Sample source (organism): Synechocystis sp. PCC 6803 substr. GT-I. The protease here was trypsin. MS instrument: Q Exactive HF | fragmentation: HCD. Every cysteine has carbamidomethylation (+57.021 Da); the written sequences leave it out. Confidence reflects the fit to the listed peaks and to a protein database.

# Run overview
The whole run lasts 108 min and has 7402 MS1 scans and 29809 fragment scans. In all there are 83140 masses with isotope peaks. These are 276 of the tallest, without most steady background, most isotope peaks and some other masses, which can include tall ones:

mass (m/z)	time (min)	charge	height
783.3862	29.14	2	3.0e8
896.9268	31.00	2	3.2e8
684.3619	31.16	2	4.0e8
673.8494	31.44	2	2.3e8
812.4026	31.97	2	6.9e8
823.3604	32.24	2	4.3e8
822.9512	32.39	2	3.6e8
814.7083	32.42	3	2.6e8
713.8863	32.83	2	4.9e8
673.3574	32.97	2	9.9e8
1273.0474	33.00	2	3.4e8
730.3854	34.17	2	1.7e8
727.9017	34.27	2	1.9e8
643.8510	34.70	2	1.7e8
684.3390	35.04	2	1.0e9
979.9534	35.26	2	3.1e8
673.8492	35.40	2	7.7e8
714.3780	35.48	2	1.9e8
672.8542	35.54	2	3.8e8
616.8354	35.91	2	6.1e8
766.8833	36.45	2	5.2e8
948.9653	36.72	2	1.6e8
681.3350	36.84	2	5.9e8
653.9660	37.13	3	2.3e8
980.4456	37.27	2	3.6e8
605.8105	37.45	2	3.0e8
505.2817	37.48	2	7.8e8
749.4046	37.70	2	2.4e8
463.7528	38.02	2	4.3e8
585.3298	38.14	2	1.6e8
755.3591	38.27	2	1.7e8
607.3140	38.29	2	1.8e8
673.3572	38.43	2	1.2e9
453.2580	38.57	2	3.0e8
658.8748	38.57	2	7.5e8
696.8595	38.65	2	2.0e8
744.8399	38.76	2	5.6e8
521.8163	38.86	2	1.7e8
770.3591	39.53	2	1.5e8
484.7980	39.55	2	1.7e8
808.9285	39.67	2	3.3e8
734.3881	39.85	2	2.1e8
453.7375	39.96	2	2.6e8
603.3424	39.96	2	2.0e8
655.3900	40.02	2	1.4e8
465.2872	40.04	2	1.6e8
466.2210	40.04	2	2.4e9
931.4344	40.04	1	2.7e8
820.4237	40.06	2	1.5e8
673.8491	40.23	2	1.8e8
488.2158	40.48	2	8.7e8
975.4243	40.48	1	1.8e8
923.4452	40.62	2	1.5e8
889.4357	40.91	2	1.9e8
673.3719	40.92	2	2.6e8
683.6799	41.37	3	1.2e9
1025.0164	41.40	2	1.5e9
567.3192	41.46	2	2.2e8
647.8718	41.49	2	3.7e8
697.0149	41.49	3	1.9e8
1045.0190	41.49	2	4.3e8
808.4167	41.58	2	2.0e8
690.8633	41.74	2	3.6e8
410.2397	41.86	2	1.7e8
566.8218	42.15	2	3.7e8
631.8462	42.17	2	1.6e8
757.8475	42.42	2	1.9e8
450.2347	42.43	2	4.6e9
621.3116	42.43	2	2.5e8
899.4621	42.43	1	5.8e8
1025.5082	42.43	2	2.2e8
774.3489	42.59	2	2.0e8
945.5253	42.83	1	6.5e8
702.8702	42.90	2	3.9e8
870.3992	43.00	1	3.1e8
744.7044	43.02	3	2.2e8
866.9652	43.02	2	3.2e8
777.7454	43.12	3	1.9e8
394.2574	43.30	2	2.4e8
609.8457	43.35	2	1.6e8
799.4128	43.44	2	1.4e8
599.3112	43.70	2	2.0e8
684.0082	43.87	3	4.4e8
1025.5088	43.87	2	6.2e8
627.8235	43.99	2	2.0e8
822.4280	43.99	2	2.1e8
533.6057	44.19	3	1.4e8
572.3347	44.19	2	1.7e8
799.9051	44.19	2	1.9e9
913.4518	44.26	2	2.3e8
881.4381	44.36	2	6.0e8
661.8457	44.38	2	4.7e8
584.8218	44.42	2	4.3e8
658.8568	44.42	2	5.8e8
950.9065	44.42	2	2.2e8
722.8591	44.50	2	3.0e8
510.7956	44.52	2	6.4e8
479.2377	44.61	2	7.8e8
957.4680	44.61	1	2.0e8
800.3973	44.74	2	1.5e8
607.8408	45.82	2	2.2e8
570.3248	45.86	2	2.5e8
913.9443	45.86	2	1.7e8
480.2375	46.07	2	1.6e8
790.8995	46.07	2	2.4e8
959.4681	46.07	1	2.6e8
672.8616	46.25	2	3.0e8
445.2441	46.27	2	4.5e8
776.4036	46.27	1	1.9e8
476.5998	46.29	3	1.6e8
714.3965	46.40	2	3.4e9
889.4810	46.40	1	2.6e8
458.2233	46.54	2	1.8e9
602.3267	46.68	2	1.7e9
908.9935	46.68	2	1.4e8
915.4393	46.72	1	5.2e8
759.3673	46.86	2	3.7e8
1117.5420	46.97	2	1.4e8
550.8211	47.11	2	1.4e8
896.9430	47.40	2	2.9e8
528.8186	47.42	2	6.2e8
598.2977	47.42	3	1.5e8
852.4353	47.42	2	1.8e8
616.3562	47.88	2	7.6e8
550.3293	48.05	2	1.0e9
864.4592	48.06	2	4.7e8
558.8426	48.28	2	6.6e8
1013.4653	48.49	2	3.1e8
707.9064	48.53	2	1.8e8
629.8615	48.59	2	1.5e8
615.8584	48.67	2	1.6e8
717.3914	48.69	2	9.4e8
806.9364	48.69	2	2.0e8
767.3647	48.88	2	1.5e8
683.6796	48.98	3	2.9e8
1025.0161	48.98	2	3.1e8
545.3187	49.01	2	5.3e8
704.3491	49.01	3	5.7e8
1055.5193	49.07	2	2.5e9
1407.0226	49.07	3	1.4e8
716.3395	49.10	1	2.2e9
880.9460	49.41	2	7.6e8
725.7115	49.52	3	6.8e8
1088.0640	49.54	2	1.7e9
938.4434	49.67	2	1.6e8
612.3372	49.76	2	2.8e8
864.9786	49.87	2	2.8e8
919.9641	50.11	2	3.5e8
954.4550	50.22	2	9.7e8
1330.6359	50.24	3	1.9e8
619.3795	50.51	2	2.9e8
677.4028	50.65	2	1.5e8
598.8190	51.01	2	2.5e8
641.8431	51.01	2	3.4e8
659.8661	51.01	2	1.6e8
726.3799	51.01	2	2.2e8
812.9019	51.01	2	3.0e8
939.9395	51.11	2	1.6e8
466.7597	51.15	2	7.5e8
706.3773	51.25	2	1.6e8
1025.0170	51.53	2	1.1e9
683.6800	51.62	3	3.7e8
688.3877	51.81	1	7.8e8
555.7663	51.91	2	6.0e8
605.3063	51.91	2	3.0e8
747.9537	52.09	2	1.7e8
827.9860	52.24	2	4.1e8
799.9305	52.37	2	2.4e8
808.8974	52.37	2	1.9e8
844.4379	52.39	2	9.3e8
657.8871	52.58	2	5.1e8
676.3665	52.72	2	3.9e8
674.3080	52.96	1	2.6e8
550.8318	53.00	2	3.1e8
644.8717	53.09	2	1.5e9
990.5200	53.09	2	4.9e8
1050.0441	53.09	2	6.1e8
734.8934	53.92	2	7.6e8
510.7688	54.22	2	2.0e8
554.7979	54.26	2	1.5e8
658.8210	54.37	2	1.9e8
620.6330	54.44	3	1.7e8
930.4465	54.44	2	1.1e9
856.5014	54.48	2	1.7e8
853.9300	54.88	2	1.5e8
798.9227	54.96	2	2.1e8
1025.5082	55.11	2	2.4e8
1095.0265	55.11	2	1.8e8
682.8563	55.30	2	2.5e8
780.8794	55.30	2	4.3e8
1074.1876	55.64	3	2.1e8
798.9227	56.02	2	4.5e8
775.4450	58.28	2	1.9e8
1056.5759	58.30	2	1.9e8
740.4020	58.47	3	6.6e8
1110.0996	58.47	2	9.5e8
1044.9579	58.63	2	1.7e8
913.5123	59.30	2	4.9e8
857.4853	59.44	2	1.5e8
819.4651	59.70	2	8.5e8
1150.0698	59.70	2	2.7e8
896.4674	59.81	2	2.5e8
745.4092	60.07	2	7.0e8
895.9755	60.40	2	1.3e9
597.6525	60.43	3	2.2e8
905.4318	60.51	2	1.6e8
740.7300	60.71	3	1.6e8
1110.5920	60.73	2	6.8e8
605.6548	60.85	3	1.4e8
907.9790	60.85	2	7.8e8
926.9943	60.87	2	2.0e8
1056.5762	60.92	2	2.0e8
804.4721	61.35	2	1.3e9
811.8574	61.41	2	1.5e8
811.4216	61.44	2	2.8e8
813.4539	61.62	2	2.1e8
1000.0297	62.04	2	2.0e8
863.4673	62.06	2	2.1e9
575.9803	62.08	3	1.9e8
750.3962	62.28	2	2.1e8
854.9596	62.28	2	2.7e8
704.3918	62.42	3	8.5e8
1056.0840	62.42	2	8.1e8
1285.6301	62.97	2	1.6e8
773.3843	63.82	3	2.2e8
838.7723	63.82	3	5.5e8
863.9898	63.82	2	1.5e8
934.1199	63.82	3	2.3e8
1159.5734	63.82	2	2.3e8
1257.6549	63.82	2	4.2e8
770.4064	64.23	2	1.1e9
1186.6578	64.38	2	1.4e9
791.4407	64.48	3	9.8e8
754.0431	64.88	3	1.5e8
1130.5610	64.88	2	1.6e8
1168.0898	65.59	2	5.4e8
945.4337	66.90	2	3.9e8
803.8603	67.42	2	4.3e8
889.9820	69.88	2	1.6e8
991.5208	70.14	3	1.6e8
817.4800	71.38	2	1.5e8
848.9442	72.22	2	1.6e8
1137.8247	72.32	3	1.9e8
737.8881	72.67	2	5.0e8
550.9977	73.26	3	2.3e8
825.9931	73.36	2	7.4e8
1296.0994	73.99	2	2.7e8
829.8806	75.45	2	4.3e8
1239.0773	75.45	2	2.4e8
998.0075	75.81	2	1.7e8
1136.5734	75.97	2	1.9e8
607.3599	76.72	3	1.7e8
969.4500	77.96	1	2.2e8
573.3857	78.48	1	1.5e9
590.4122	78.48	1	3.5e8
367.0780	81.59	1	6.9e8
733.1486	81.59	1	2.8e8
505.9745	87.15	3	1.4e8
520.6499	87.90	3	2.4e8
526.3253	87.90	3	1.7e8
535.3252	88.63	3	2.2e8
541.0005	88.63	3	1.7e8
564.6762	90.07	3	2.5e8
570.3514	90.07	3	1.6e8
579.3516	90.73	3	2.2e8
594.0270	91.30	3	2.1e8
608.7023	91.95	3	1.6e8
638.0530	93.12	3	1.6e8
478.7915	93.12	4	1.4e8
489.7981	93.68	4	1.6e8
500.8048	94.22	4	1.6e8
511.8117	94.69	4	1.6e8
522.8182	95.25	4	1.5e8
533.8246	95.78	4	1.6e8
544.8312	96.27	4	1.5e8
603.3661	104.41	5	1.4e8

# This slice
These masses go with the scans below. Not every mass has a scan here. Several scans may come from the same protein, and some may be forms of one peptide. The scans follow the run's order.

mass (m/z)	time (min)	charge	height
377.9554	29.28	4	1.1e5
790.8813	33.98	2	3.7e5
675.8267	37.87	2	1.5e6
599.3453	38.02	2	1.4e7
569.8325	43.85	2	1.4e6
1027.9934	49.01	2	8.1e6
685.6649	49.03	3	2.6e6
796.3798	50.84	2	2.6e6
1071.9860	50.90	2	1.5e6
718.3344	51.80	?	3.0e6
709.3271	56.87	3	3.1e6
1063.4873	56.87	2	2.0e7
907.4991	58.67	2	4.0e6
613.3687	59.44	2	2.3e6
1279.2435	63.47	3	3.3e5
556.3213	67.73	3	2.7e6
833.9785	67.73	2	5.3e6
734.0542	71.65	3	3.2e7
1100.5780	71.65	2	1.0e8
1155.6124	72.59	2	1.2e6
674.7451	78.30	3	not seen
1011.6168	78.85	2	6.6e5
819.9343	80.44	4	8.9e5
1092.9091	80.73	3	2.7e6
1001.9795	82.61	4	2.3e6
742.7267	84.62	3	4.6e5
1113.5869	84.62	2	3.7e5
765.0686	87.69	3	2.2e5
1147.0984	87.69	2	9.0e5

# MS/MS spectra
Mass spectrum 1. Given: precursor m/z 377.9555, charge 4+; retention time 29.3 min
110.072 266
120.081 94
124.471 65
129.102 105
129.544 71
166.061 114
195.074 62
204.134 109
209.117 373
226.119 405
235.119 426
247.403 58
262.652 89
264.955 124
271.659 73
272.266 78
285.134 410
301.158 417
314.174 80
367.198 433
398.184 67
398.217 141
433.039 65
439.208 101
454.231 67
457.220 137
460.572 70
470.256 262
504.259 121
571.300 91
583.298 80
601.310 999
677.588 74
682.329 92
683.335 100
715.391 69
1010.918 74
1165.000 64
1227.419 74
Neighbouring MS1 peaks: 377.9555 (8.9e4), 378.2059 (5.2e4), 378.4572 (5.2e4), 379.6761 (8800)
Peaks accounted for:
y2 +GK 204.134
y3 +Y 367.198
y4 +H 504.259
y5 +P 601.310
y5(2+) 301.158
y8(2+) +PQI 470.256
b3 +IFH 398.217
y1-18 129.102
internal-PQ 226.119
internal-PH 235.119
internal-FH 285.134
internal-PHY 398.184
internal-FHTA 457.220
immonium H 110.072
immonium F 120.081
Assignment: IFHTAPQIPHYGK (99%)
Protein: Methionine aminopeptidase A (slr0918, P53579)

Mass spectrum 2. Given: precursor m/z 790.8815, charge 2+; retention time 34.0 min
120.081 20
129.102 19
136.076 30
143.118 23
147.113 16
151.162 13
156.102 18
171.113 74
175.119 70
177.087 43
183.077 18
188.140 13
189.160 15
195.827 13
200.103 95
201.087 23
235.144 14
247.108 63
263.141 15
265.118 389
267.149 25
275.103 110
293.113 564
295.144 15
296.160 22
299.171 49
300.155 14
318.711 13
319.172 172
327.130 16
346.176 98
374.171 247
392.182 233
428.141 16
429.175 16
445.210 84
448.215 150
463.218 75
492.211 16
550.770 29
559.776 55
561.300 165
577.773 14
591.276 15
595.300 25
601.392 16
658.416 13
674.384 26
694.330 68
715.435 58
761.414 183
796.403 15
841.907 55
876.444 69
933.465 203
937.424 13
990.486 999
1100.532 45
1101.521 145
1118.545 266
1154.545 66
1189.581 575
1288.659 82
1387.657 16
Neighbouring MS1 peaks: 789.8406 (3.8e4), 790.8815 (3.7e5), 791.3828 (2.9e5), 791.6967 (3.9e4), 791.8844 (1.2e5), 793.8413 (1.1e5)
Peaks accounted for:
y1 +R 175.119
y3 +GS 319.172
y4 +E 448.215
y5 +I 561.300
y6 +I 674.384
y7 +S 761.414
y8 +D 876.444
y9 +G 933.465
y10 +G 990.486
y11 +Q 1118.545
y11(2+) 559.776
y12 +A 1189.581
y12(2+) 595.300
y13 +V 1288.659
b2 +EY 293.113
b3 +V 392.182
b4 +A 463.218
b5 +Q 591.276
y11-18 1100.532
y11-17 1101.521
y11-18(2+) 550.770
b2-18 275.103
b3-18 374.171
b4-18 445.210
a2 265.118
internal-VA-28 143.118
internal-VA 171.113
internal-AQ 200.103
internal-YV-28 235.144
internal-YV 263.141
internal-VAQ 299.171
internal-IEG 300.155
immonium Y 136.076
Assignment: EYVAQGGDSIIEGSR (99%)
Protein: Sll0242 protein (sll0242, P73896)

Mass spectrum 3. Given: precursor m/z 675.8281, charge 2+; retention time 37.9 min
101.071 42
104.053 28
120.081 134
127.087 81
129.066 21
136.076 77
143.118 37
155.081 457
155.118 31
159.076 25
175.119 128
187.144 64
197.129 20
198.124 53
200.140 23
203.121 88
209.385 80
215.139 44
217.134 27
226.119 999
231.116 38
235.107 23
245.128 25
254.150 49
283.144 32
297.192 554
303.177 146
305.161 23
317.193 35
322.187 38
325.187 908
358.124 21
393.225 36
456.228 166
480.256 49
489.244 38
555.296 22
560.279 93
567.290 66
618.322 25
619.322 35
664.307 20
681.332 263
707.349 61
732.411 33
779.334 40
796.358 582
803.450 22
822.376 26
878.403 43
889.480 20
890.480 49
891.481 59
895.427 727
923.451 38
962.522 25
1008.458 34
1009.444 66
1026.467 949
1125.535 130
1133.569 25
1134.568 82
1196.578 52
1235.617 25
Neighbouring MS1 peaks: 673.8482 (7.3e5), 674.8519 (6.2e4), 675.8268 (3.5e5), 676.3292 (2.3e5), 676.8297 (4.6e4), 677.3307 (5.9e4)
Peaks accounted for:
y1 +R 175.119
y2 +F 322.187
y3 +A 393.225
y4 +S 480.256
y5 +S 567.290
y6 +N 681.332
y7 +D 796.358
y8 +V 895.427
y9 +M 1026.467
y10 +V 1125.535
y11 +A 1196.578
b2 +(+26)-AG 155.081
b3 +A 226.119
b4 +V 325.187
b5 +M 456.228
b6 +V 555.296
y2-17 305.161
y6-17 664.307
y7-17 779.334
y8-17 878.403
y9-18 1008.458
y9-17 1009.444
a2 127.087
a3 198.124
a4 297.192
internal-GA-28 101.071
internal-GA 129.066
internal-SA 159.076
internal-VM-28 203.121
internal-VM 231.116
immonium M 104.053
immonium F 120.081
Assignment: (+26)-AGAVMVDNSSAFR (90%)
Protein: Aspartate-semialdehyde dehydrogenase (asd, Q55512)

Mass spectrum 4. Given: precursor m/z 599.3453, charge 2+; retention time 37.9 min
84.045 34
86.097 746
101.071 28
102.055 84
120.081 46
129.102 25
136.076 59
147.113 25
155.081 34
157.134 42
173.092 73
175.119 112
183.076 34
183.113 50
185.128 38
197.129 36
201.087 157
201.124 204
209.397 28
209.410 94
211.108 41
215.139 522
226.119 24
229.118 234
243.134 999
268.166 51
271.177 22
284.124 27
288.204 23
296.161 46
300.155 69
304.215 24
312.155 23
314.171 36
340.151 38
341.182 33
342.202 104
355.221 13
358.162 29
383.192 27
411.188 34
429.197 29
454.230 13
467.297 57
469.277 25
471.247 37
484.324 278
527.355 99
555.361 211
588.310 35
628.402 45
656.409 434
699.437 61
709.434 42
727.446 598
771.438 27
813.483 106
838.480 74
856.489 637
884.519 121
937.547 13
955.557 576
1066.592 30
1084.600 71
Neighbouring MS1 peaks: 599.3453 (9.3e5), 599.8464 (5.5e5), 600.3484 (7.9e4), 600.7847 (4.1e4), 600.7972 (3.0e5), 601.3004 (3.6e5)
Peaks accounted for:
y1 +R 175.119
y2 +I 288.204
y4 +PV 484.324
y5 +A 555.361
y6 +T 656.409
y7 +A 727.446
y8 +E 856.489
y9 +V 955.557
y10 +E 1084.600
b2 +IE 243.134
b3 +V 342.202
b4 +E 471.247
y2-17 271.177
y4-17 467.297
y7-18 709.434
y7-18(2+) 355.221
y8-18 838.480
y9-18 937.547
y9-18(2+) 469.277
y10-18 1066.592
a2 215.139
internal-AT-18 155.081
internal-AT 173.092
internal-EA-18 183.076
internal-PV 197.129
internal-EA 201.087
internal-EV-28 201.124
internal-EV-18 211.108
internal-EV 229.118
internal-APV 268.166
internal-VEA 300.155
internal-EVE-18 340.151
internal-ATAP 341.182
internal-EVE 358.162
internal-EVEA 429.197
immonium E-18 84.045
immonium L/I 86.097
immonium E 102.055
Assignment: IEVEATAPVIR (99%)
Protein: Slr0740 protein (slr0740, P72684)

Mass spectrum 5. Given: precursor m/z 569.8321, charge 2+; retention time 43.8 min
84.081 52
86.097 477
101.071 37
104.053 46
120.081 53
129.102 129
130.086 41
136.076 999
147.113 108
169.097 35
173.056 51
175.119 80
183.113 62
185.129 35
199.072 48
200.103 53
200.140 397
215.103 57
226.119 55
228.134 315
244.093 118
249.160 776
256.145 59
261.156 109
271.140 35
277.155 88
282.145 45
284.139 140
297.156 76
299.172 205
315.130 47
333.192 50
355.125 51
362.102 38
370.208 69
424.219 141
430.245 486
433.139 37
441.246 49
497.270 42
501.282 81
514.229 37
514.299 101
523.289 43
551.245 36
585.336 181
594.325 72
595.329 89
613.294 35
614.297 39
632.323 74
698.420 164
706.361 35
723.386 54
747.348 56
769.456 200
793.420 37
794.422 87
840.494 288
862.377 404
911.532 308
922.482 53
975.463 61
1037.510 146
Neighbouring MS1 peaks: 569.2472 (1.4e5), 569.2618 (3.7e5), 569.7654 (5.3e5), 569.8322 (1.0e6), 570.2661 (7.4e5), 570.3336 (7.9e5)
Peaks accounted for:
y1 +R 175.119
y4 +PLE 514.299
y5 +A 585.336
y6 +I 698.420
y7 +A 769.456
y8 +A 840.494
y9 +A 911.532
b2 +NL 228.134
b3 +A 299.172
b4 +A 370.208
b5 +A 441.246
y4-17 497.270
b3-17 282.145
b5-17 424.219
a2 200.140
immonium L/I 86.097
Assignment: NLAAAIAPLER (99%)
Protein: Slr1644 protein (slr1644, P74366)
Looks chimeric with: YIDDMAPWK [z=2] - y1 147.113, b2 277.155, y2 333.192, y3 430.245, y4 501.282, y5 632.323, y6 747.348, y7 862.377, y8 975.463

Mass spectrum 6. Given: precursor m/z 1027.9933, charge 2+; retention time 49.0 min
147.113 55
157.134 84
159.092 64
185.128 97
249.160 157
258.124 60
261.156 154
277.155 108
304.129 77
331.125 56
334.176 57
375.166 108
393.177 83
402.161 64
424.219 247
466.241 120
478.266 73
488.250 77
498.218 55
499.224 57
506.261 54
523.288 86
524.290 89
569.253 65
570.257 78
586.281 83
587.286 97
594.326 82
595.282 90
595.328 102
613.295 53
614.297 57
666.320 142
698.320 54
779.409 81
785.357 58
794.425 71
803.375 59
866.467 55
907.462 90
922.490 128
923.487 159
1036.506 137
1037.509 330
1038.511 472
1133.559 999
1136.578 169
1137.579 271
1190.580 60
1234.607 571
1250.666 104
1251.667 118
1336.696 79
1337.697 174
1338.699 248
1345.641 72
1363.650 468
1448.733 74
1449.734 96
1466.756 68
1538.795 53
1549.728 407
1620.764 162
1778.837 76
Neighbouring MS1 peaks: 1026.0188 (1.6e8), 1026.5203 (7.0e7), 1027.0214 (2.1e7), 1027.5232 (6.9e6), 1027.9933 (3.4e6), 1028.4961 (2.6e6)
Peaks accounted for:
y3 +YQR 466.241
y4 +E 595.282
y5 +A 666.320
y6 +L 779.409
y7 +Q 907.462
y8 +E 1036.506
y9 +P 1133.559
y10 +T 1234.607
y11 +E 1363.650
y12 +W 1549.728
y13 +A 1620.764
y15 +GT 1778.837
b2 +IY 277.155
b3 +G 334.176
b5 +TA 506.261
y11-18 1345.641
b5-18 488.250
b7-18 803.375
a2 249.160
a5 478.266
internal-LA-28 157.134
internal-LA 185.128
internal-AW 258.124
internal-YGTA 393.177
immonium W 159.092
Assignment: IYGTAWETPEQLAEYQR (99%)
Protein: Threonine--tRNA ligase (thrS, Q55806)

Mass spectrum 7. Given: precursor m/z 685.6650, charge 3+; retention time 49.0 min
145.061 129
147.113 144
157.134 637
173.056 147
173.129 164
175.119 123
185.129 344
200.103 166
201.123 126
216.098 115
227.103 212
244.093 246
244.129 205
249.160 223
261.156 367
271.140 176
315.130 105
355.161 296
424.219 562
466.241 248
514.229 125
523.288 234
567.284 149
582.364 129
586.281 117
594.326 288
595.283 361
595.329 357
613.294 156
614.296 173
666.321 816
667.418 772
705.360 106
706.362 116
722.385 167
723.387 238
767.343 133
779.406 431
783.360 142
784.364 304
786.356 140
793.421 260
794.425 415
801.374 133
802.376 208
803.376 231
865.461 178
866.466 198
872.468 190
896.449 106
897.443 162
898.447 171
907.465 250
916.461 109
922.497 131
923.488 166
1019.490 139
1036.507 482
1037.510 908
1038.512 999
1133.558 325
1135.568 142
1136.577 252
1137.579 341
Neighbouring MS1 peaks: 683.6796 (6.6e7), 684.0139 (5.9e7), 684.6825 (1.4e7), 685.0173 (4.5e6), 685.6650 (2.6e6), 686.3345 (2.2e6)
The same neutral mass as scan 6, in a different charge state and at about the same time. The peaks in common include that scan's y3, y4, y5, y6, y7, y8 and y9.
Peaks accounted for:
y1 +R 175.119
y3 +YQ 466.241
y4 +E 595.283
y5 +A 666.321
y6 +L 779.406
y7 +Q 907.465
y8 +E 1036.507
y9 +P 1133.558
y9(2+) 567.284
b9 1019.490
y13-17(2+) 802.376
b7-18 803.376
a2 249.160
internal-PEQ 355.161
internal-WETP 514.229
Assignment: IYGTAWETPEQLAEYQR (99%)
Protein: Threonine--tRNA ligase (thrS, Q55806)

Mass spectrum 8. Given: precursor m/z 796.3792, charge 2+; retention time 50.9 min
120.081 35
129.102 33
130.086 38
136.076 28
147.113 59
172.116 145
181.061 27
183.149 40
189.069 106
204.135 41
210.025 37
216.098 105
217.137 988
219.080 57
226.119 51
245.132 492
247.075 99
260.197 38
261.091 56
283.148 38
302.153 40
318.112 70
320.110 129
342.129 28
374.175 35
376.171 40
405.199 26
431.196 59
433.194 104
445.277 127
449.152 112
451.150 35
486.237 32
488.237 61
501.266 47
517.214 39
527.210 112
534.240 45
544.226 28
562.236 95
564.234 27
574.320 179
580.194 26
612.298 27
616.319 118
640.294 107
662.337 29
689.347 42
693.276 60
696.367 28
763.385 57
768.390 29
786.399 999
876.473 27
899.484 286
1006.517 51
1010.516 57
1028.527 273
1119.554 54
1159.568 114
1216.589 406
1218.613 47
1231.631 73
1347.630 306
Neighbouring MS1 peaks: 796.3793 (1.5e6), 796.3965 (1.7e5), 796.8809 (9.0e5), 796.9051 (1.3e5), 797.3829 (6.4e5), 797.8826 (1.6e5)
Peaks accounted for:
y1 +K 147.113
y2 +I 260.197
y4 +GQ 445.277
y5 +E 574.320
y6 +D 689.347
y7 +P 786.399
y8 +L 899.484
y9 +E 1028.527
y10 +M 1159.568
y11 +G 1216.589
y12 +M 1347.630
b2 +MI 245.132
b3 +M 376.171
b4 +G 433.194
b5 +M 564.234
b6 +E 693.276
y1-18 129.102
y1-17 130.086
y7-18 768.390
y9-18 1010.516
a2 217.137
a4 405.199
internal-MG 189.069
internal-ME 261.091
internal-IMG 302.153
internal-GME 318.112
internal-MGM 320.110
internal-PDE 342.129
internal-MEL 374.175
internal-GMEL 431.196
internal-MGME 449.152
internal-PDEGQ 527.210
internal-PDEGQI 640.294
Assignment: MIMGMELPDEGQIK (99%)
Protein: ABC transporter (slr0864, P73758)

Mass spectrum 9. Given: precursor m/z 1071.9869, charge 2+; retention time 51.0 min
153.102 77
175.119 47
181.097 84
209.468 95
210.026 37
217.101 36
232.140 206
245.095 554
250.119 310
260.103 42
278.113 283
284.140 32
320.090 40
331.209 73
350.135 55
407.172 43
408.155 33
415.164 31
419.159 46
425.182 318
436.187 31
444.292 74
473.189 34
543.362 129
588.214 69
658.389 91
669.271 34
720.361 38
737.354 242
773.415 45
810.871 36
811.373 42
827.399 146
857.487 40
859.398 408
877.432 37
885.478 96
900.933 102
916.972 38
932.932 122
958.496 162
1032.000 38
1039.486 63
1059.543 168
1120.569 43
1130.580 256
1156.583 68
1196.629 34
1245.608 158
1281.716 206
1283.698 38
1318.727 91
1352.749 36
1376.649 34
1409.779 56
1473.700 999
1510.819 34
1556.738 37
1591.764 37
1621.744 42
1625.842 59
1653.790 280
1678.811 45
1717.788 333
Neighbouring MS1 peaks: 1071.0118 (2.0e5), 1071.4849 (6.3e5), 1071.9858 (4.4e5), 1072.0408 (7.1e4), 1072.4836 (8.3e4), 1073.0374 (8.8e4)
Peaks accounted for:
y1 +R 175.119
y2 +G 232.140
y3 +V 331.209
y4 +L 444.292
y5 +V 543.362
y6 +D 658.389
y7 +D 773.415
y9 +GQ 958.496
y10 +T 1059.543
y11 +A 1130.580
y12 +D 1245.608
y13 +M 1376.649
y14 +P 1473.700
y14(2+) 737.354
y15(2+) +M(ox) 810.871
y16 +P 1717.788
y16(2+) 859.398
y17(2+) +F 932.932
b2 +NY 278.113
b3 +F 425.182
b5 +PM(ox) 669.271
y15-64 1556.738
y16-64 1653.790
y16-64(2+) 827.399
y17-64(2+) 900.933
b2-18 260.103
b3-18 407.172
b3-17 408.155
a2 250.119
prec-64(2+) 1039.486
internal-PM(ox)-28 217.101
internal-PM(ox) 245.095
internal-PMDA 415.164
internal-MDAT 419.159
internal-PM(ox)PM 473.189
internal-PM(ox)PMD 588.214
y15(2+)+i 811.373
Assignment: NYFPM(ox)PMDATGQDDVLVGR picked at isotope +1 (99%)
Protein: Aspartate-semialdehyde dehydrogenase (asd, Q55512)

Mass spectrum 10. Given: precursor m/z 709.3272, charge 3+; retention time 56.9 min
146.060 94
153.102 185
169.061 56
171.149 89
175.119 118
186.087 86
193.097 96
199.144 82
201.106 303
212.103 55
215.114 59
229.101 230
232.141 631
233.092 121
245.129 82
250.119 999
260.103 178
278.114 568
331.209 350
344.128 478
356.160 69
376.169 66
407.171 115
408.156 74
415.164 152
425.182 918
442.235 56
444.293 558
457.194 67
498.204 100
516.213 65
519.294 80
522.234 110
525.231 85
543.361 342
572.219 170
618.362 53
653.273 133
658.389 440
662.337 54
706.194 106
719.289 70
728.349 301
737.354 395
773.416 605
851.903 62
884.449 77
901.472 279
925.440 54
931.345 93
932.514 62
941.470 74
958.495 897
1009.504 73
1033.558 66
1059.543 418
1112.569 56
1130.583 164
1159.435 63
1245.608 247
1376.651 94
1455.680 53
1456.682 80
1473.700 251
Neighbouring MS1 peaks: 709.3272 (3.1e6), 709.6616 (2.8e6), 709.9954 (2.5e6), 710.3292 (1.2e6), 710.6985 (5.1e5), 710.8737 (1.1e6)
Peaks accounted for:
y1 +R 175.119
y2 +G 232.141
y3 +V 331.209
y4 +L 444.293
y5 +V 543.361
y6 +D 658.389
y7 +D 773.416
y8 +Q 901.472
y9 +G 958.495
y10 +T 1059.543
y11 +A 1130.583
y12 +D 1245.608
y13 +M 1376.651
y14 +P 1473.700
y14(2+) 737.354
b2 +NY 278.114
b3 +F 425.182
b4 +P 522.234
b5 +M 653.273
y2-17 215.114
y8-17 884.449
y8-18(2+) 442.235
y9-17 941.470
y11-18 1112.569
y14-18 1455.680
y14-17 1456.682
y14-18(2+) 728.349
b2-18 260.103
b3-18 407.171
b3-17 408.156
a2 250.119
internal-GQ 186.087
internal-PM-28 201.106
internal-PM 229.101
internal-FP 245.129
internal-PMD 344.128
internal-FPM 376.169
internal-PMDA 415.164
internal-PMPM 457.194
internal-PMDAT 516.213
internal-PMPMD 572.219
Assignment: NYFPMPMDATGQDDVLVGR (99%)
Protein: Aspartate-semialdehyde dehydrogenase (asd, Q55512)

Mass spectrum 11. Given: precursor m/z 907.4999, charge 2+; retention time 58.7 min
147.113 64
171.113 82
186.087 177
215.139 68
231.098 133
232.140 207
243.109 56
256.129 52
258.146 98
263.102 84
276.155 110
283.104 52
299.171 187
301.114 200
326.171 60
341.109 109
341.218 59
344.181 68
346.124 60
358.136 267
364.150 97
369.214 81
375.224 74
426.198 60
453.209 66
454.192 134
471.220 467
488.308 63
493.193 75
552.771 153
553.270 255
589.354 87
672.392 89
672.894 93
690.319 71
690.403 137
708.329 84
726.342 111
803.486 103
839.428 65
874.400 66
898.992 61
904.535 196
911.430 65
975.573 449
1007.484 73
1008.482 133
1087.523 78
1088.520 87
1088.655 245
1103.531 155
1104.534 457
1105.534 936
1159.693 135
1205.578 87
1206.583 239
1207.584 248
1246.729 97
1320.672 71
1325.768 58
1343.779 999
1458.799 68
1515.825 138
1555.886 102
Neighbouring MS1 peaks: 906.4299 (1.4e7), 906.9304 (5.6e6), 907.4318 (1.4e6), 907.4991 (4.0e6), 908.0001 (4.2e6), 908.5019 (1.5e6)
Peaks accounted for:
y1 +K 147.113
y2 +E 276.155
y3 +V 375.224
y4 +L 488.308
y5 +T 589.354
y6 +T 690.403
y7 +L 803.486
y8 +T 904.535
y9 +A 975.573
y10 +I 1088.655
y11 +A 1159.693
y12 +S 1246.729
y13 +P 1343.779
y13(2+) 672.392
y14 +D 1458.799
y15 +G 1515.825
b2 +IG 171.113
b3 +Q 299.171
b5 +GD 471.220
b8 +PSA 726.342
b9 +I 839.428
y2-18 258.146
y13-18 1325.768
b5-18 453.209
b5-17 454.192
b8-18 708.329
prec-17(2+) 898.992
internal-GQ 186.087
internal-TL 215.139
internal-GQG 243.109
internal-PSA 256.129
internal-QGD 301.114
internal-GQGD 358.136
internal-PSAI 369.214
y13(2+)+i 672.894
Assignment: IGQGDPSAIATLTTLVEK (99%)
Protein: Sll0068 protein (sll0068, Q55138)

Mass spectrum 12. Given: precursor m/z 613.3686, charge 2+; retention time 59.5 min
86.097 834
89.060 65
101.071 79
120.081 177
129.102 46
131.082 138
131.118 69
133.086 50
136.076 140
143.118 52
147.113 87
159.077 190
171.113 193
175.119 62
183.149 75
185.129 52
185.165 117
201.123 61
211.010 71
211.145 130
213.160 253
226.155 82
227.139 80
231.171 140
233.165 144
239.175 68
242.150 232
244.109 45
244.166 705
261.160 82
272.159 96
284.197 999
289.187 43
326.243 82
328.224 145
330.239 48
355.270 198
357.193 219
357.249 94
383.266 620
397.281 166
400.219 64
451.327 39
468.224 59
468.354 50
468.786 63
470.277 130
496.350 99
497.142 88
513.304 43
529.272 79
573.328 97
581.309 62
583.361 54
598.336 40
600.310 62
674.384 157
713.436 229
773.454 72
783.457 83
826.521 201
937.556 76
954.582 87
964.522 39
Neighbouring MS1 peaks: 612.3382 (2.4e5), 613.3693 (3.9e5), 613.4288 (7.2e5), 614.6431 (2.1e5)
Peaks accounted for:
y1 +K 147.113
y2 +P 244.166
y3 +I 357.249
y6 +GWL 713.436
y7 +L 826.521
y8 +Q 954.582
b2 +SA 159.077
b3 +L 272.159
b4 +Q 400.219
b5 +L 513.304
y1-18 129.102
y2-18 226.155
y2-17 227.139
y8-17 937.556
a2 131.082
internal-LGW 357.193
internal-LGWL 470.277
immonium L/I 86.097
immonium Q 101.071
Assignment: SALQLGWLIPK (99%)
Protein: Sll0068 protein (sll0068, Q55138)

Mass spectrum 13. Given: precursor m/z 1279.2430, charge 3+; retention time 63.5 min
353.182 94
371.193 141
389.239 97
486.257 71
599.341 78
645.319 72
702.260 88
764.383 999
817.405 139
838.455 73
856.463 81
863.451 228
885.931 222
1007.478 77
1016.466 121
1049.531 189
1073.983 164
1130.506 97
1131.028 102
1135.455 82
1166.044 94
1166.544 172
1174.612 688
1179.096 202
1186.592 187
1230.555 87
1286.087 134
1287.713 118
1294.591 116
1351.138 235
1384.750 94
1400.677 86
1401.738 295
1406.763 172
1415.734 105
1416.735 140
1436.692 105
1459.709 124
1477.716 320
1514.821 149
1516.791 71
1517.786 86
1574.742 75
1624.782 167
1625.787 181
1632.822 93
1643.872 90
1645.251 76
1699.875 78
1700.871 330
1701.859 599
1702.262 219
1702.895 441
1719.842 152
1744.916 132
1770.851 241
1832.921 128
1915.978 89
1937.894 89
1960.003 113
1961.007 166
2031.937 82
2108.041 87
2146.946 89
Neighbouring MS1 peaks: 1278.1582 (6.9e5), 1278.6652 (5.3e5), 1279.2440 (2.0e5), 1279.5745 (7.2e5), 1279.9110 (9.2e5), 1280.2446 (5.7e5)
Peaks accounted for:
y3 +ELK 389.239
y6 +PYD 764.383
y7 +V 863.451
y8 +W 1049.531
y9 +H 1186.592
y11 +CI 1459.709
y12 +D 1574.742
y14 +PV 1770.851
y14(2+) 885.931
y16 +TC 2031.937
y16(2+) 1016.466
y17 +D 2146.946
y17(2+) 1073.983
y19(2+) +AI 1166.044
y20(2+) +E 1230.555
y21(2+) +Q 1294.591
y22(2+) +I 1351.138
y23(2+) +V 1400.677
b11 1135.455
y4-18 486.257
y21-17(2+) 1286.087
internal-IQE-18 353.182
internal-IQE 371.193
y19(2+)+i 1166.544
Assignment: AFSQN(deam)GDDEAVIQEAIDTCPVDCIHWVPYDELK (95%)
Protein: Ferredoxin (sll0662, Q55980)

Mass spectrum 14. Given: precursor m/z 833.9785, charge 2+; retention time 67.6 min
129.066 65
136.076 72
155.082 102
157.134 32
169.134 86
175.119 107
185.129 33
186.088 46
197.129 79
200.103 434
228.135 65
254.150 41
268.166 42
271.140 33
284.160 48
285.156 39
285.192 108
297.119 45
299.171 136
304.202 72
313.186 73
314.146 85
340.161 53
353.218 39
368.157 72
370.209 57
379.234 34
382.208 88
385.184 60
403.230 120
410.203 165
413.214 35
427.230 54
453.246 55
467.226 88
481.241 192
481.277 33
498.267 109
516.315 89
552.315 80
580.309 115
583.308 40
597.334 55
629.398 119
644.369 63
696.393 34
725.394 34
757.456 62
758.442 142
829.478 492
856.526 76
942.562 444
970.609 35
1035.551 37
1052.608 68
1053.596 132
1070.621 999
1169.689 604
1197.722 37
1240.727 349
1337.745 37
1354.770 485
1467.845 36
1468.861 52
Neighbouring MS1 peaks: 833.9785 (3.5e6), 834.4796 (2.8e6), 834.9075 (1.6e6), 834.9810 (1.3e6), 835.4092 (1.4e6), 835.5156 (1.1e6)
Peaks accounted for:
y1 +R 175.119
y3 +VE 403.230
y4 +L 516.315
y5 +L 629.398
y6 +E 758.442
y7 +A 829.478
y8 +I 942.562
y9 +Q 1070.621
y10 +V 1169.689
y11 +A 1240.727
y12 +N 1354.770
y13 +L 1467.845
b2 +GA 129.066
b3 +A 200.103
b4 +L 313.186
b5 +N 427.230
b6 +A 498.267
b7 +V 597.334
b8 +Q 725.394
y9-18 1052.608
y9-17 1053.596
y12-17 1337.745
b5-17 410.203
b6-17 481.241
b7-17 580.309
a4 285.192
internal-AL-28 157.134
internal-AL 185.129
internal-NA 186.088
internal-LN 228.135
internal-NAV 285.156
internal-ALN 299.171
internal-AALN 370.209
internal-NAVQ 413.214
y13+i 1468.861
Assignment: GAALNAVQIAELLVER (99%)
Protein: Aspartate-semialdehyde dehydrogenase (asd, Q55512)

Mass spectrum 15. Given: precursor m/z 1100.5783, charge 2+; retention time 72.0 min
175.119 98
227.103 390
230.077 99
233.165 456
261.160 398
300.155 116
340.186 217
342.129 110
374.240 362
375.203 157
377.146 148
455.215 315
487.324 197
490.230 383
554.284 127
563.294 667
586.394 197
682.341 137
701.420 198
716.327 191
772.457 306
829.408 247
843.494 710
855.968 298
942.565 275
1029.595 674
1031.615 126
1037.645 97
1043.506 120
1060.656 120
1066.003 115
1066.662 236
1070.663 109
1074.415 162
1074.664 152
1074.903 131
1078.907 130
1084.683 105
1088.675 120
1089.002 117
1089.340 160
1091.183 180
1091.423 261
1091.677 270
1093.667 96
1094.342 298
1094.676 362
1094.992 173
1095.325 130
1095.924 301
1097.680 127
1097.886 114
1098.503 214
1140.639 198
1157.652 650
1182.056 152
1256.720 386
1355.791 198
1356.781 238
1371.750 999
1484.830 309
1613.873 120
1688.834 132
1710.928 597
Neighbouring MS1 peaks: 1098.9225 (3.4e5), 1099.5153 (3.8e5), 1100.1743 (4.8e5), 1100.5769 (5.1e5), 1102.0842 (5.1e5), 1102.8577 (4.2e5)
Peaks accounted for:
y4 374.240
y5 +I 487.324
y6 +V 586.394
y7 +D 701.420
y8 +A 772.457
y9 +A 843.494
y10 +V 942.565
y11 +S 1029.595
y12 +Q 1157.652
y13 +V 1256.720
y14 +D 1371.750
y15 +I 1484.830
y16 +E 1613.873
y17 +P 1710.928
y17(2+) 855.968
b2 +LF 261.160
b3 +N 375.203
b4 +D 490.230
b6 +PE 716.327
b7 +I 829.408
b9 +DV 1043.506
a2 233.165
internal-PE 227.103
internal-ND 230.077
internal-PEI 340.186
internal-DPE 342.129
internal-FND 377.146
internal-DPEI 455.215
internal-PEIDV 554.284
internal-PEIDVQ 682.341
Assignment: LFNDPEIDVQSVAADVIGGLK (99%)
Protein: Sll1663 protein (sll1663, P72807)

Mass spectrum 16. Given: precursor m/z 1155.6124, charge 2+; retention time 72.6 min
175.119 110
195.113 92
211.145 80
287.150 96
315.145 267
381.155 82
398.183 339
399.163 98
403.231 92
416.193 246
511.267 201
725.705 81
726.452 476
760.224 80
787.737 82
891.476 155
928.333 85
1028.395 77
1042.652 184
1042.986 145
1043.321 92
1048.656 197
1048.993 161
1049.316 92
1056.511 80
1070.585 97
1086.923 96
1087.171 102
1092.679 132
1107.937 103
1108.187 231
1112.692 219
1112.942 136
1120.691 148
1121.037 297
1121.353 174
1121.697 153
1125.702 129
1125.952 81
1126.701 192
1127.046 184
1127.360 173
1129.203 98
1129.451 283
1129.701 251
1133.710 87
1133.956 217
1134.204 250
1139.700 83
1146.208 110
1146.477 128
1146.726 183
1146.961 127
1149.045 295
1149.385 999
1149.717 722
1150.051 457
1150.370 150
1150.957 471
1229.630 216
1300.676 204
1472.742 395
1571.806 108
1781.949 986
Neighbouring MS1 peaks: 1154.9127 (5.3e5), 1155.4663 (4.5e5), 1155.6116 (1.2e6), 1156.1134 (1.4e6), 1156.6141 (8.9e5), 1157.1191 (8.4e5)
Peaks accounted for:
y1 +R 175.119
y3 +ID 403.231
y6 +PLI 726.452
y9 +TQD 1070.585
y13 1472.742
y14 +V 1571.806
y16 +PL 1781.949
y16(2+) 891.476
b2 +QW 315.145
b3 +T 416.193
b3-18 398.183
b3-17 399.163
b4-18 511.267
a2 287.150
Assignment: QWTIPLVGDMVTQDPLIIDR (99%)
Protein: Slr2053 protein (slr2053, P73096)

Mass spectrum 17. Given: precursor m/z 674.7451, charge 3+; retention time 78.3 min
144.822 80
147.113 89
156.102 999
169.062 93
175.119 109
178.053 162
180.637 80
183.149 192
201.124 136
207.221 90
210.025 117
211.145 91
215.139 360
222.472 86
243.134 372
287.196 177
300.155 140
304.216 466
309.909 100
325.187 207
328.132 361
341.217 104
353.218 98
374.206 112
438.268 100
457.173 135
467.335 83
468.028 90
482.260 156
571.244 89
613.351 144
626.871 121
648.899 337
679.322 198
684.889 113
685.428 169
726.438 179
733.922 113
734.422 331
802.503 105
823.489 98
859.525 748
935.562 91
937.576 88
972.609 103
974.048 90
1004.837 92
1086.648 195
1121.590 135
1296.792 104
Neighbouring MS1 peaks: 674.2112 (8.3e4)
Peaks accounted for:
y1 +K 147.113
y7 802.503
y8 +G 859.525
y9 +L 972.609
y10 +N 1086.648
y12 +PL 1296.792
y12(2+) 648.899
b2 +LE 243.134
b3 +G 300.155
b6 +ISL 613.351
b7 +L 726.438
b8 +P 823.489
b5-18 482.260
a2 215.139
internal-PLN 325.187
internal-LNL 341.217
internal-LPLN 438.268
Assignment: LEGISLLPLNLGQTLSLLK (99%)
Protein: Slr0740 protein (slr0740, P72684)

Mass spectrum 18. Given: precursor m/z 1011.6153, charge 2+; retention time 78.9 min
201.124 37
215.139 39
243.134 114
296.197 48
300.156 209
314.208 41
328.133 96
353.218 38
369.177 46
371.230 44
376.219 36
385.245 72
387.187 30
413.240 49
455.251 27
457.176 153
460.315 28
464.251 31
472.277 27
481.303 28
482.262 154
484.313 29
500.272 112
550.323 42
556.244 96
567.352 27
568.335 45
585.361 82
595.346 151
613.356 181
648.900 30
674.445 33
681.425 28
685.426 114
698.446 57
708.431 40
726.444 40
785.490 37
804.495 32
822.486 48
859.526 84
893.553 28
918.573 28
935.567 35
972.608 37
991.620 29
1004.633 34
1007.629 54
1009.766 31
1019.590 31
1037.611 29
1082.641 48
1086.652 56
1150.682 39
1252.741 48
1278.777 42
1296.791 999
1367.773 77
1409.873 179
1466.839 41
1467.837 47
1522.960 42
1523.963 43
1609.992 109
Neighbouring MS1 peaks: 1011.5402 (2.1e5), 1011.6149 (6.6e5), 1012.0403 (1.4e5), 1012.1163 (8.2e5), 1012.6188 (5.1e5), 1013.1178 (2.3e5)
The same neutral mass as scan 17, at another charge. The peaks in common include that scan's b3, b6, b7, y8, y9, y10, y12 and y12(2+).
Peaks accounted for:
y4 460.315
y6 +TL 674.445
y8 +GQ 859.526
y9 +L 972.608
y10 +N 1086.652
y12 +PL 1296.791
y12(2+) 648.900
y13 +L 1409.873
y14 +L 1522.960
y15 +S 1609.992
b2 +LE 243.134
b3 +G 300.156
b4 +I 413.240
b5 +S 500.272
b6 +L 613.356
b7 +L 726.444
y12-18 1278.777
b5-18 482.262
b6-18 595.346
b7-18 708.431
b9-18 918.573
a2 215.139
a4 385.245
a5 472.277
a6 585.361
a7 698.446
internal-IS 201.124
internal-ISL-18 296.197
internal-ISL 314.208
internal-GISL 371.230
internal-EGIS 387.187
y14+i 1523.963
Assignment: LEGISLLPLNLGQTLSLLK (99%)
Protein: Slr0740 protein (slr0740, P72684)

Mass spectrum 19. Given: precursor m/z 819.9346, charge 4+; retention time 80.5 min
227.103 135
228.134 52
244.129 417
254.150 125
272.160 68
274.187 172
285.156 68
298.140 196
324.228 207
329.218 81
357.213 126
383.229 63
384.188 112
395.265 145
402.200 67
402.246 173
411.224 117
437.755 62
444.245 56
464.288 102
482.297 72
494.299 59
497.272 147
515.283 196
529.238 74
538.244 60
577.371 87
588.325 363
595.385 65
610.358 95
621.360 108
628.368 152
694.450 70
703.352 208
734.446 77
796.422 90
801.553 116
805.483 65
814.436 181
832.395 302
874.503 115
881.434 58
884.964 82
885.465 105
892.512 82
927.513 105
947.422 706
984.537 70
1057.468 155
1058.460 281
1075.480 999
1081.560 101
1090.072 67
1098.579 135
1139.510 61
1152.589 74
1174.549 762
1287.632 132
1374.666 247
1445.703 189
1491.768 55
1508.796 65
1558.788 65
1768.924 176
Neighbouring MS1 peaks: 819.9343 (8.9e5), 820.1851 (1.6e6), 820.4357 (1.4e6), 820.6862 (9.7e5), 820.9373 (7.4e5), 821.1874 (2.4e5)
Peaks accounted for:
y2 +VR 274.187
y3 +Q 402.246
y4 +W 588.325
y5 +D 703.352
y6 +E 832.395
y7 +D 947.422
y8 +Q 1075.480
y8(2+) 538.244
y9 +V 1174.549
y10 +L 1287.632
y11 +S 1374.666
y12 +A 1445.703
y13 +L 1558.788
y15 +PL 1768.924
y15(2+) 884.964
y19(2+) 1090.072
b3 +TAA 244.129
b4 +I 357.213
b5 +S 444.245
b6 +A 515.283
b7 +L 628.368
b9 +GE 814.436
b10 +L 927.513
b11 +G 984.537
b12 +N 1098.579
b16 1508.796
y8-18 1057.468
y8-17 1058.460
y8-18(2+) 529.238
b6-18 497.272
b7-18 610.358
b9-18 796.422
b12-17 1081.560
b16-17 1491.768
a4 329.218
internal-PE 227.103
internal-VQ 228.134
internal-AIS-18 254.150
internal-AIS 272.160
internal-LGN 285.156
internal-PEA 298.140
internal-LPL 324.228
internal-ALPL 395.265
internal-PEAL 411.224
internal-PLLAS 482.297
internal-PLLASL 595.385
internal-PEALPL 621.360
y15(2+)+i 885.465
Assignment: TAAISALGELGNPEALPLLASLVQDEDWQVR (99%)
Protein: Sll1663 protein (sll1663, P72807)

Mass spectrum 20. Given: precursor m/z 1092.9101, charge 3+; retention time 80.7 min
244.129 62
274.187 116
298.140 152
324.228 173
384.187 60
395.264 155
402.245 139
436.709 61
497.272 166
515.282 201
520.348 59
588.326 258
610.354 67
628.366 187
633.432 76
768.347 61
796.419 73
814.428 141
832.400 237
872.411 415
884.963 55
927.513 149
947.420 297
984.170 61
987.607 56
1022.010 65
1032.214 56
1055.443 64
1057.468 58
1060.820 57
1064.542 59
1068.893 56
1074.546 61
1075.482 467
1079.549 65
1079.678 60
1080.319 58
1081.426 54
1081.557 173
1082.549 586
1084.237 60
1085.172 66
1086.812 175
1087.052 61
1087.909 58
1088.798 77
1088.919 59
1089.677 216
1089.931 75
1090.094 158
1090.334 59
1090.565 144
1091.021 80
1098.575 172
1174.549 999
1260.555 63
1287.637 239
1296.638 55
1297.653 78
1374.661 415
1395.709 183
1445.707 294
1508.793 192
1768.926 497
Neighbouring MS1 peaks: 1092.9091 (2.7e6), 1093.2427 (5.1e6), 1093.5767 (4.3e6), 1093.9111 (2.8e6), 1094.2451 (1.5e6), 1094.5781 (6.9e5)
The same neutral mass as scan 19, at another charge and at about the same time. Shared peaks include that scan's y7, y8, y9, y10, y11, y12, y15 and y15(2+).
Peaks accounted for:
y2 +VR 274.187
y3 +Q 402.245
y4 +W 588.326
y6 +ED 832.400
y7 +D 947.420
y8 +Q 1075.482
y9 +V 1174.549
y10 +L 1287.637
y11 +S 1374.661
y12 +A 1445.707
y15 +PLL 1768.926
y15(2+) 884.963
b3 +TAA 244.129
b6 +ISA 515.282
b7 +L 628.366
b9 +GE 814.428
b10 +L 927.513
b12 +GN 1098.575
b15 +PEA 1395.709
b16 +L 1508.793
y8-18 1057.468
b6-18 497.272
b7-18 610.354
b9-18 796.419
b12-17 1081.557
internal-PEA 298.140
internal-LPL 324.228
internal-ALPL 395.264
Assignment: TAAISALGELGNPEALPLLASLVQDEDWQVR (99%)
Protein: Sll1663 protein (sll1663, P72807)

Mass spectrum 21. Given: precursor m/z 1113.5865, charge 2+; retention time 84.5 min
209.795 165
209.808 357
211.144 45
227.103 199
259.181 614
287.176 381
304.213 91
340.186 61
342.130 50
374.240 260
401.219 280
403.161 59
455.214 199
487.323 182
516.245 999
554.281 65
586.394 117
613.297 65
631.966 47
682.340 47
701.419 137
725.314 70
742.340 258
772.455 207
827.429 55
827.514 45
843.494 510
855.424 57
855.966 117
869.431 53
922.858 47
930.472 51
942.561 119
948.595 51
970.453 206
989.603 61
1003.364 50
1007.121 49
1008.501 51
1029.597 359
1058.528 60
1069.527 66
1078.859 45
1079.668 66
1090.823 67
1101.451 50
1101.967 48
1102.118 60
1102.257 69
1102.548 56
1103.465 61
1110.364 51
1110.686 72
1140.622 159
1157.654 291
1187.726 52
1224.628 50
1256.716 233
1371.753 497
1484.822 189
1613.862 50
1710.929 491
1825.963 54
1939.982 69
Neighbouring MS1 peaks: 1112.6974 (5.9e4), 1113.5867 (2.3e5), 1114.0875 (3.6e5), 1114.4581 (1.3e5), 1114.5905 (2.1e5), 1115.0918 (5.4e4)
Compared with scan 15, the neutral mass is about 26.02 Da heavier. Shared peaks include that scan's y11, y12, y13, y14, y15, y16, y17 and y17(2+). Shifted by that mass: that scan's b2 to 287.176, b3 to 401.219, b4 to 516.245, b6 to 742.340, b7 to 855.424.
Peaks accounted for:
y4 374.240
y5 +I 487.323
y6 +V 586.394
y7 +D 701.419
y8 +A 772.455
y9 +A 843.494
y10 +V 942.561
y11 +S 1029.597
y12 +Q 1157.654
y13 +V 1256.716
y14 +D 1371.753
y15 +I 1484.822
y16 +E 1613.862
y17 +P 1710.929
y17(2+) 855.966
y18 +D 1825.963
y19 +N 1939.982
b2 +(+26)-LF 287.176
b3 +N 401.219
b4 +D 516.245
b5 +P 613.297
b6 +E 742.340
b7 +I 855.424
b8 +D 970.453
b9 +V 1069.527
y12-17 1140.622
b6-17 725.314
a2 259.181
a7 827.429
internal-PE 227.103
internal-PEI 340.186
internal-DPE 342.130
internal-DPEI 455.214
internal-PEIDV 554.281
internal-PEIDVQ 682.340
Assignment: (+26)-LFNDPEIDVQSVAADVIGGLK (80%); alternatively something else (20%)
Protein: Sll1663 protein (sll1663, P72807), if the peptide is right

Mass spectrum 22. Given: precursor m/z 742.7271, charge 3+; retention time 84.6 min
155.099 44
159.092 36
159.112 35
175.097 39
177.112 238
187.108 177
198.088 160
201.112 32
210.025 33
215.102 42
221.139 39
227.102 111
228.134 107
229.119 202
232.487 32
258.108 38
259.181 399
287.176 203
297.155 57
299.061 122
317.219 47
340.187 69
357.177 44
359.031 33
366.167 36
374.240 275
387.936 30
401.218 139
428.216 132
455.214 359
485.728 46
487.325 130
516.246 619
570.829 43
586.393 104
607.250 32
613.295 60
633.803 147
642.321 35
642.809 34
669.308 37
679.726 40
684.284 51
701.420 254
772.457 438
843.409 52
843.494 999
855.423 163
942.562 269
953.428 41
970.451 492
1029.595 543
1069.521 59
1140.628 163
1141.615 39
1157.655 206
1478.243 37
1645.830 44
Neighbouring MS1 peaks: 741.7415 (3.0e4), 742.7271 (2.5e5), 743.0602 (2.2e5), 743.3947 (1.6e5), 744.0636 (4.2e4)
Compared with scan 15, the neutral mass is about 26.02 Da heavier. Shared peaks include scan 15's y5, y6, y7, y8, y9, y10, y11 and y12. Moved by the same mass: scan 15's b2 to 287.176, b3 to 401.218, b4 to 516.246, b7 to 855.423, b9 to 1069.521.
Peaks accounted for:
y3 +GLK 317.219
y3(2+) 159.112
y4 +G 374.240
y5 +I 487.325
y6 +V 586.393
y7 +D 701.420
y8 +A 772.457
y9 +A 843.494
y10 +V 942.562
y11 +S 1029.595
y12 +Q 1157.655
b2 +(+26)-LF 287.176
b3 +N 401.218
b4 +D 516.246
b5 +P 613.295
b7 +EI 855.423
b8 +D 970.451
b9 +V 1069.521
y12-17 1140.628
b8-17 953.428
a2 259.181
internal-SV 187.108
internal-DV 215.102
internal-PE 227.102
internal-VQ 228.134
internal-ID 229.119
internal-AAD 258.108
internal-PEI 340.187
internal-VAAD 357.177
internal-DPEI 455.214
Assignment: (+26)-LFNDPEIDVQSVAADVIGGLK (85%); alternatively something else (15%)
Protein: Sll1663 protein (sll1663, P72807)

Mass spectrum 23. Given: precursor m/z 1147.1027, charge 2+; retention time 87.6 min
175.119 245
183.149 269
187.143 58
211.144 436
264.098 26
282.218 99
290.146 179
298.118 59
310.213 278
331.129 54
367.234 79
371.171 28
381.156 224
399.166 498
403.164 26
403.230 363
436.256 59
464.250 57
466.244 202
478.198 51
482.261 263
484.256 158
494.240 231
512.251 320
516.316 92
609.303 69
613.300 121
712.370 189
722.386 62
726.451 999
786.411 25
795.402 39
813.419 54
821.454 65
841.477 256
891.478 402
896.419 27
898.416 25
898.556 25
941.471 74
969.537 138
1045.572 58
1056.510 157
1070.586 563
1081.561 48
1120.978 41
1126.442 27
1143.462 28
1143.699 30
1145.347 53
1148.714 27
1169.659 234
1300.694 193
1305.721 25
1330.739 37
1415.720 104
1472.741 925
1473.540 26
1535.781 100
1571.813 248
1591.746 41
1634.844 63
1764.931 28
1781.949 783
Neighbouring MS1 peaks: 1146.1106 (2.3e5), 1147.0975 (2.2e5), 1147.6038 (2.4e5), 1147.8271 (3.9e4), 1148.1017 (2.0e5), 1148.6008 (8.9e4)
Compared with scan 16, this peptide measures about 17.02 Da lighter. The peaks in common include scan 16's y1, y3, y6, y9, y13, y14, y16 and y16(2+). Shifted by that mass: that scan's b2 to 298.118, b3 to 399.166.
Peaks accounted for:
y1 +R 175.119
y2 +D 290.146
y3 +I 403.230
y4 +I 516.316
y6 +PL 726.451
y7 +D 841.477
y8 +Q 969.537
y9 +T 1070.586
y10 +V 1169.659
y11 +M 1300.694
y12 +D 1415.720
y13 +G 1472.741
y14 +V 1571.813
y14(2+) 786.411
y16 +PL 1781.949
y16(2+) 891.478
b2 +(pyro)-QW 298.118
b3 +T 399.166
b4 +I 512.251
b5 +P 609.303
b6 +L 722.386
b7 +V 821.454
y16-17 1764.931
b3-18 381.156
b4-18 494.240
a3 371.171
a4 484.256
internal-IP-28 183.149
internal-IP 211.144
internal-PLV 310.213
internal-PLVG 367.234
internal-VGDM 403.164
internal-PLVGD 482.261
internal-PLVGDM 613.300
Assignment: (pyro)-QWTIPLVGDMVTQDPLIIDR (99%)
Protein: Slr2053 protein (slr2053, P73096)

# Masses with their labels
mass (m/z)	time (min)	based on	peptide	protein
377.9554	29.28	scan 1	IFHTAPQIPHYGK	slr0918
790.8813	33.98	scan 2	EYVAQGGDSIIEGSR	Sll0242 protein (P73896)
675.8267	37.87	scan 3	(+26)-AGAVMVDNSSAFR	asd
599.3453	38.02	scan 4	IEVEATAPVIR	Slr0740 protein (P72684)
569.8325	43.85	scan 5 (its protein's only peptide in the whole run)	NLAAAIAPLER	Slr1644 protein (P74366) (rests on one peptide)
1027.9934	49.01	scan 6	IYGTAWETPEQLAEYQR	thrS
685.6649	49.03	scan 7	IYGTAWETPEQLAEYQR	thrS
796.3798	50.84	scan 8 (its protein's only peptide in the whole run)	MIMGMELPDEGQIK	ABC transporter (P73758) (rests on one peptide)
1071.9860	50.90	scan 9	NYFPM(ox)PMDATGQDDVLVGR picked at isotope +1	asd
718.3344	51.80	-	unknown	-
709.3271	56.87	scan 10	NYFPMPMDATGQDDVLVGR	asd
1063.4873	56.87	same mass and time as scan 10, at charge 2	NYFPMPMDATGQDDVLVGR	asd
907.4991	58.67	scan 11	IGQGDPSAIATLTTLVEK	Sll0068 protein (Q55138)
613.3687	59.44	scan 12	SALQLGWLIPK	Sll0068 protein (Q55138)
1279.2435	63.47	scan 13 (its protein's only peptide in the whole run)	AFSQN(deam)GDDEAVIQEAIDTCPVDCIHWVPYDELK	Ferredoxin (Q55980) (rests on one peptide)
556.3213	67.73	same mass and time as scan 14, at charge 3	GAALNAVQIAELLVER	asd
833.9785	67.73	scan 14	GAALNAVQIAELLVER	asd
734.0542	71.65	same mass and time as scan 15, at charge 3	LFNDPEIDVQSVAADVIGGLK	Sll1663 protein (P72807)
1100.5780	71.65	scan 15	LFNDPEIDVQSVAADVIGGLK	Sll1663 protein (P72807)
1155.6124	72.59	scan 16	QWTIPLVGDMVTQDPLIIDR	Slr2053 protein (P73096)
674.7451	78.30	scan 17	LEGISLLPLNLGQTLSLLK	Slr0740 protein (P72684)
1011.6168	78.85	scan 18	LEGISLLPLNLGQTLSLLK	Slr0740 protein (P72684)
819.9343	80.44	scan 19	TAAISALGELGNPEALPLLASLVQDEDWQVR	Sll1663 protein (P72807)
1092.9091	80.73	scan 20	TAAISALGELGNPEALPLLASLVQDEDWQVR	Sll1663 protein (P72807)
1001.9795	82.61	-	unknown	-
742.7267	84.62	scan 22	(+26)-LFNDPEIDVQSVAADVIGGLK	Sll1663 protein (P72807)
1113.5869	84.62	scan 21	(+26)-LFNDPEIDVQSVAADVIGGLK (uncertain)	Sll1663 protein (P72807), if the peptide is right
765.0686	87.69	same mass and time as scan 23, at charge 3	(pyro)-QWTIPLVGDMVTQDPLIIDR	Slr2053 protein (P73096)
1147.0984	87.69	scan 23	(pyro)-QWTIPLVGDMVTQDPLIIDR	Slr2053 protein (P73096)

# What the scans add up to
- Scans 3, 9, 10 and 14: 3 peptides of Aspartate-semialdehyde dehydrogenase (asd, Q55512). These scans cover residues 89-101, 279-297 and 320-335 of its 338 residues.
- Scans 4, 17 and 18: 2 peptides of Slr0740 protein (slr0740, P72684). These scans cover residues 12-22 and 100-118 of its 131 residues.
- Scans 11 and 12: 2 peptides of Sll0068 protein (sll0068, Q55138). These scans cover residues 429-439 and 813-830 of its 1239 residues.
- Scans 15, 19, 20 and 22: 2 peptides of Sll1663 protein (sll1663, P72807). These scans cover residues 77-97 and 150-180 of its 220 residues. Scan 21 may belong here too.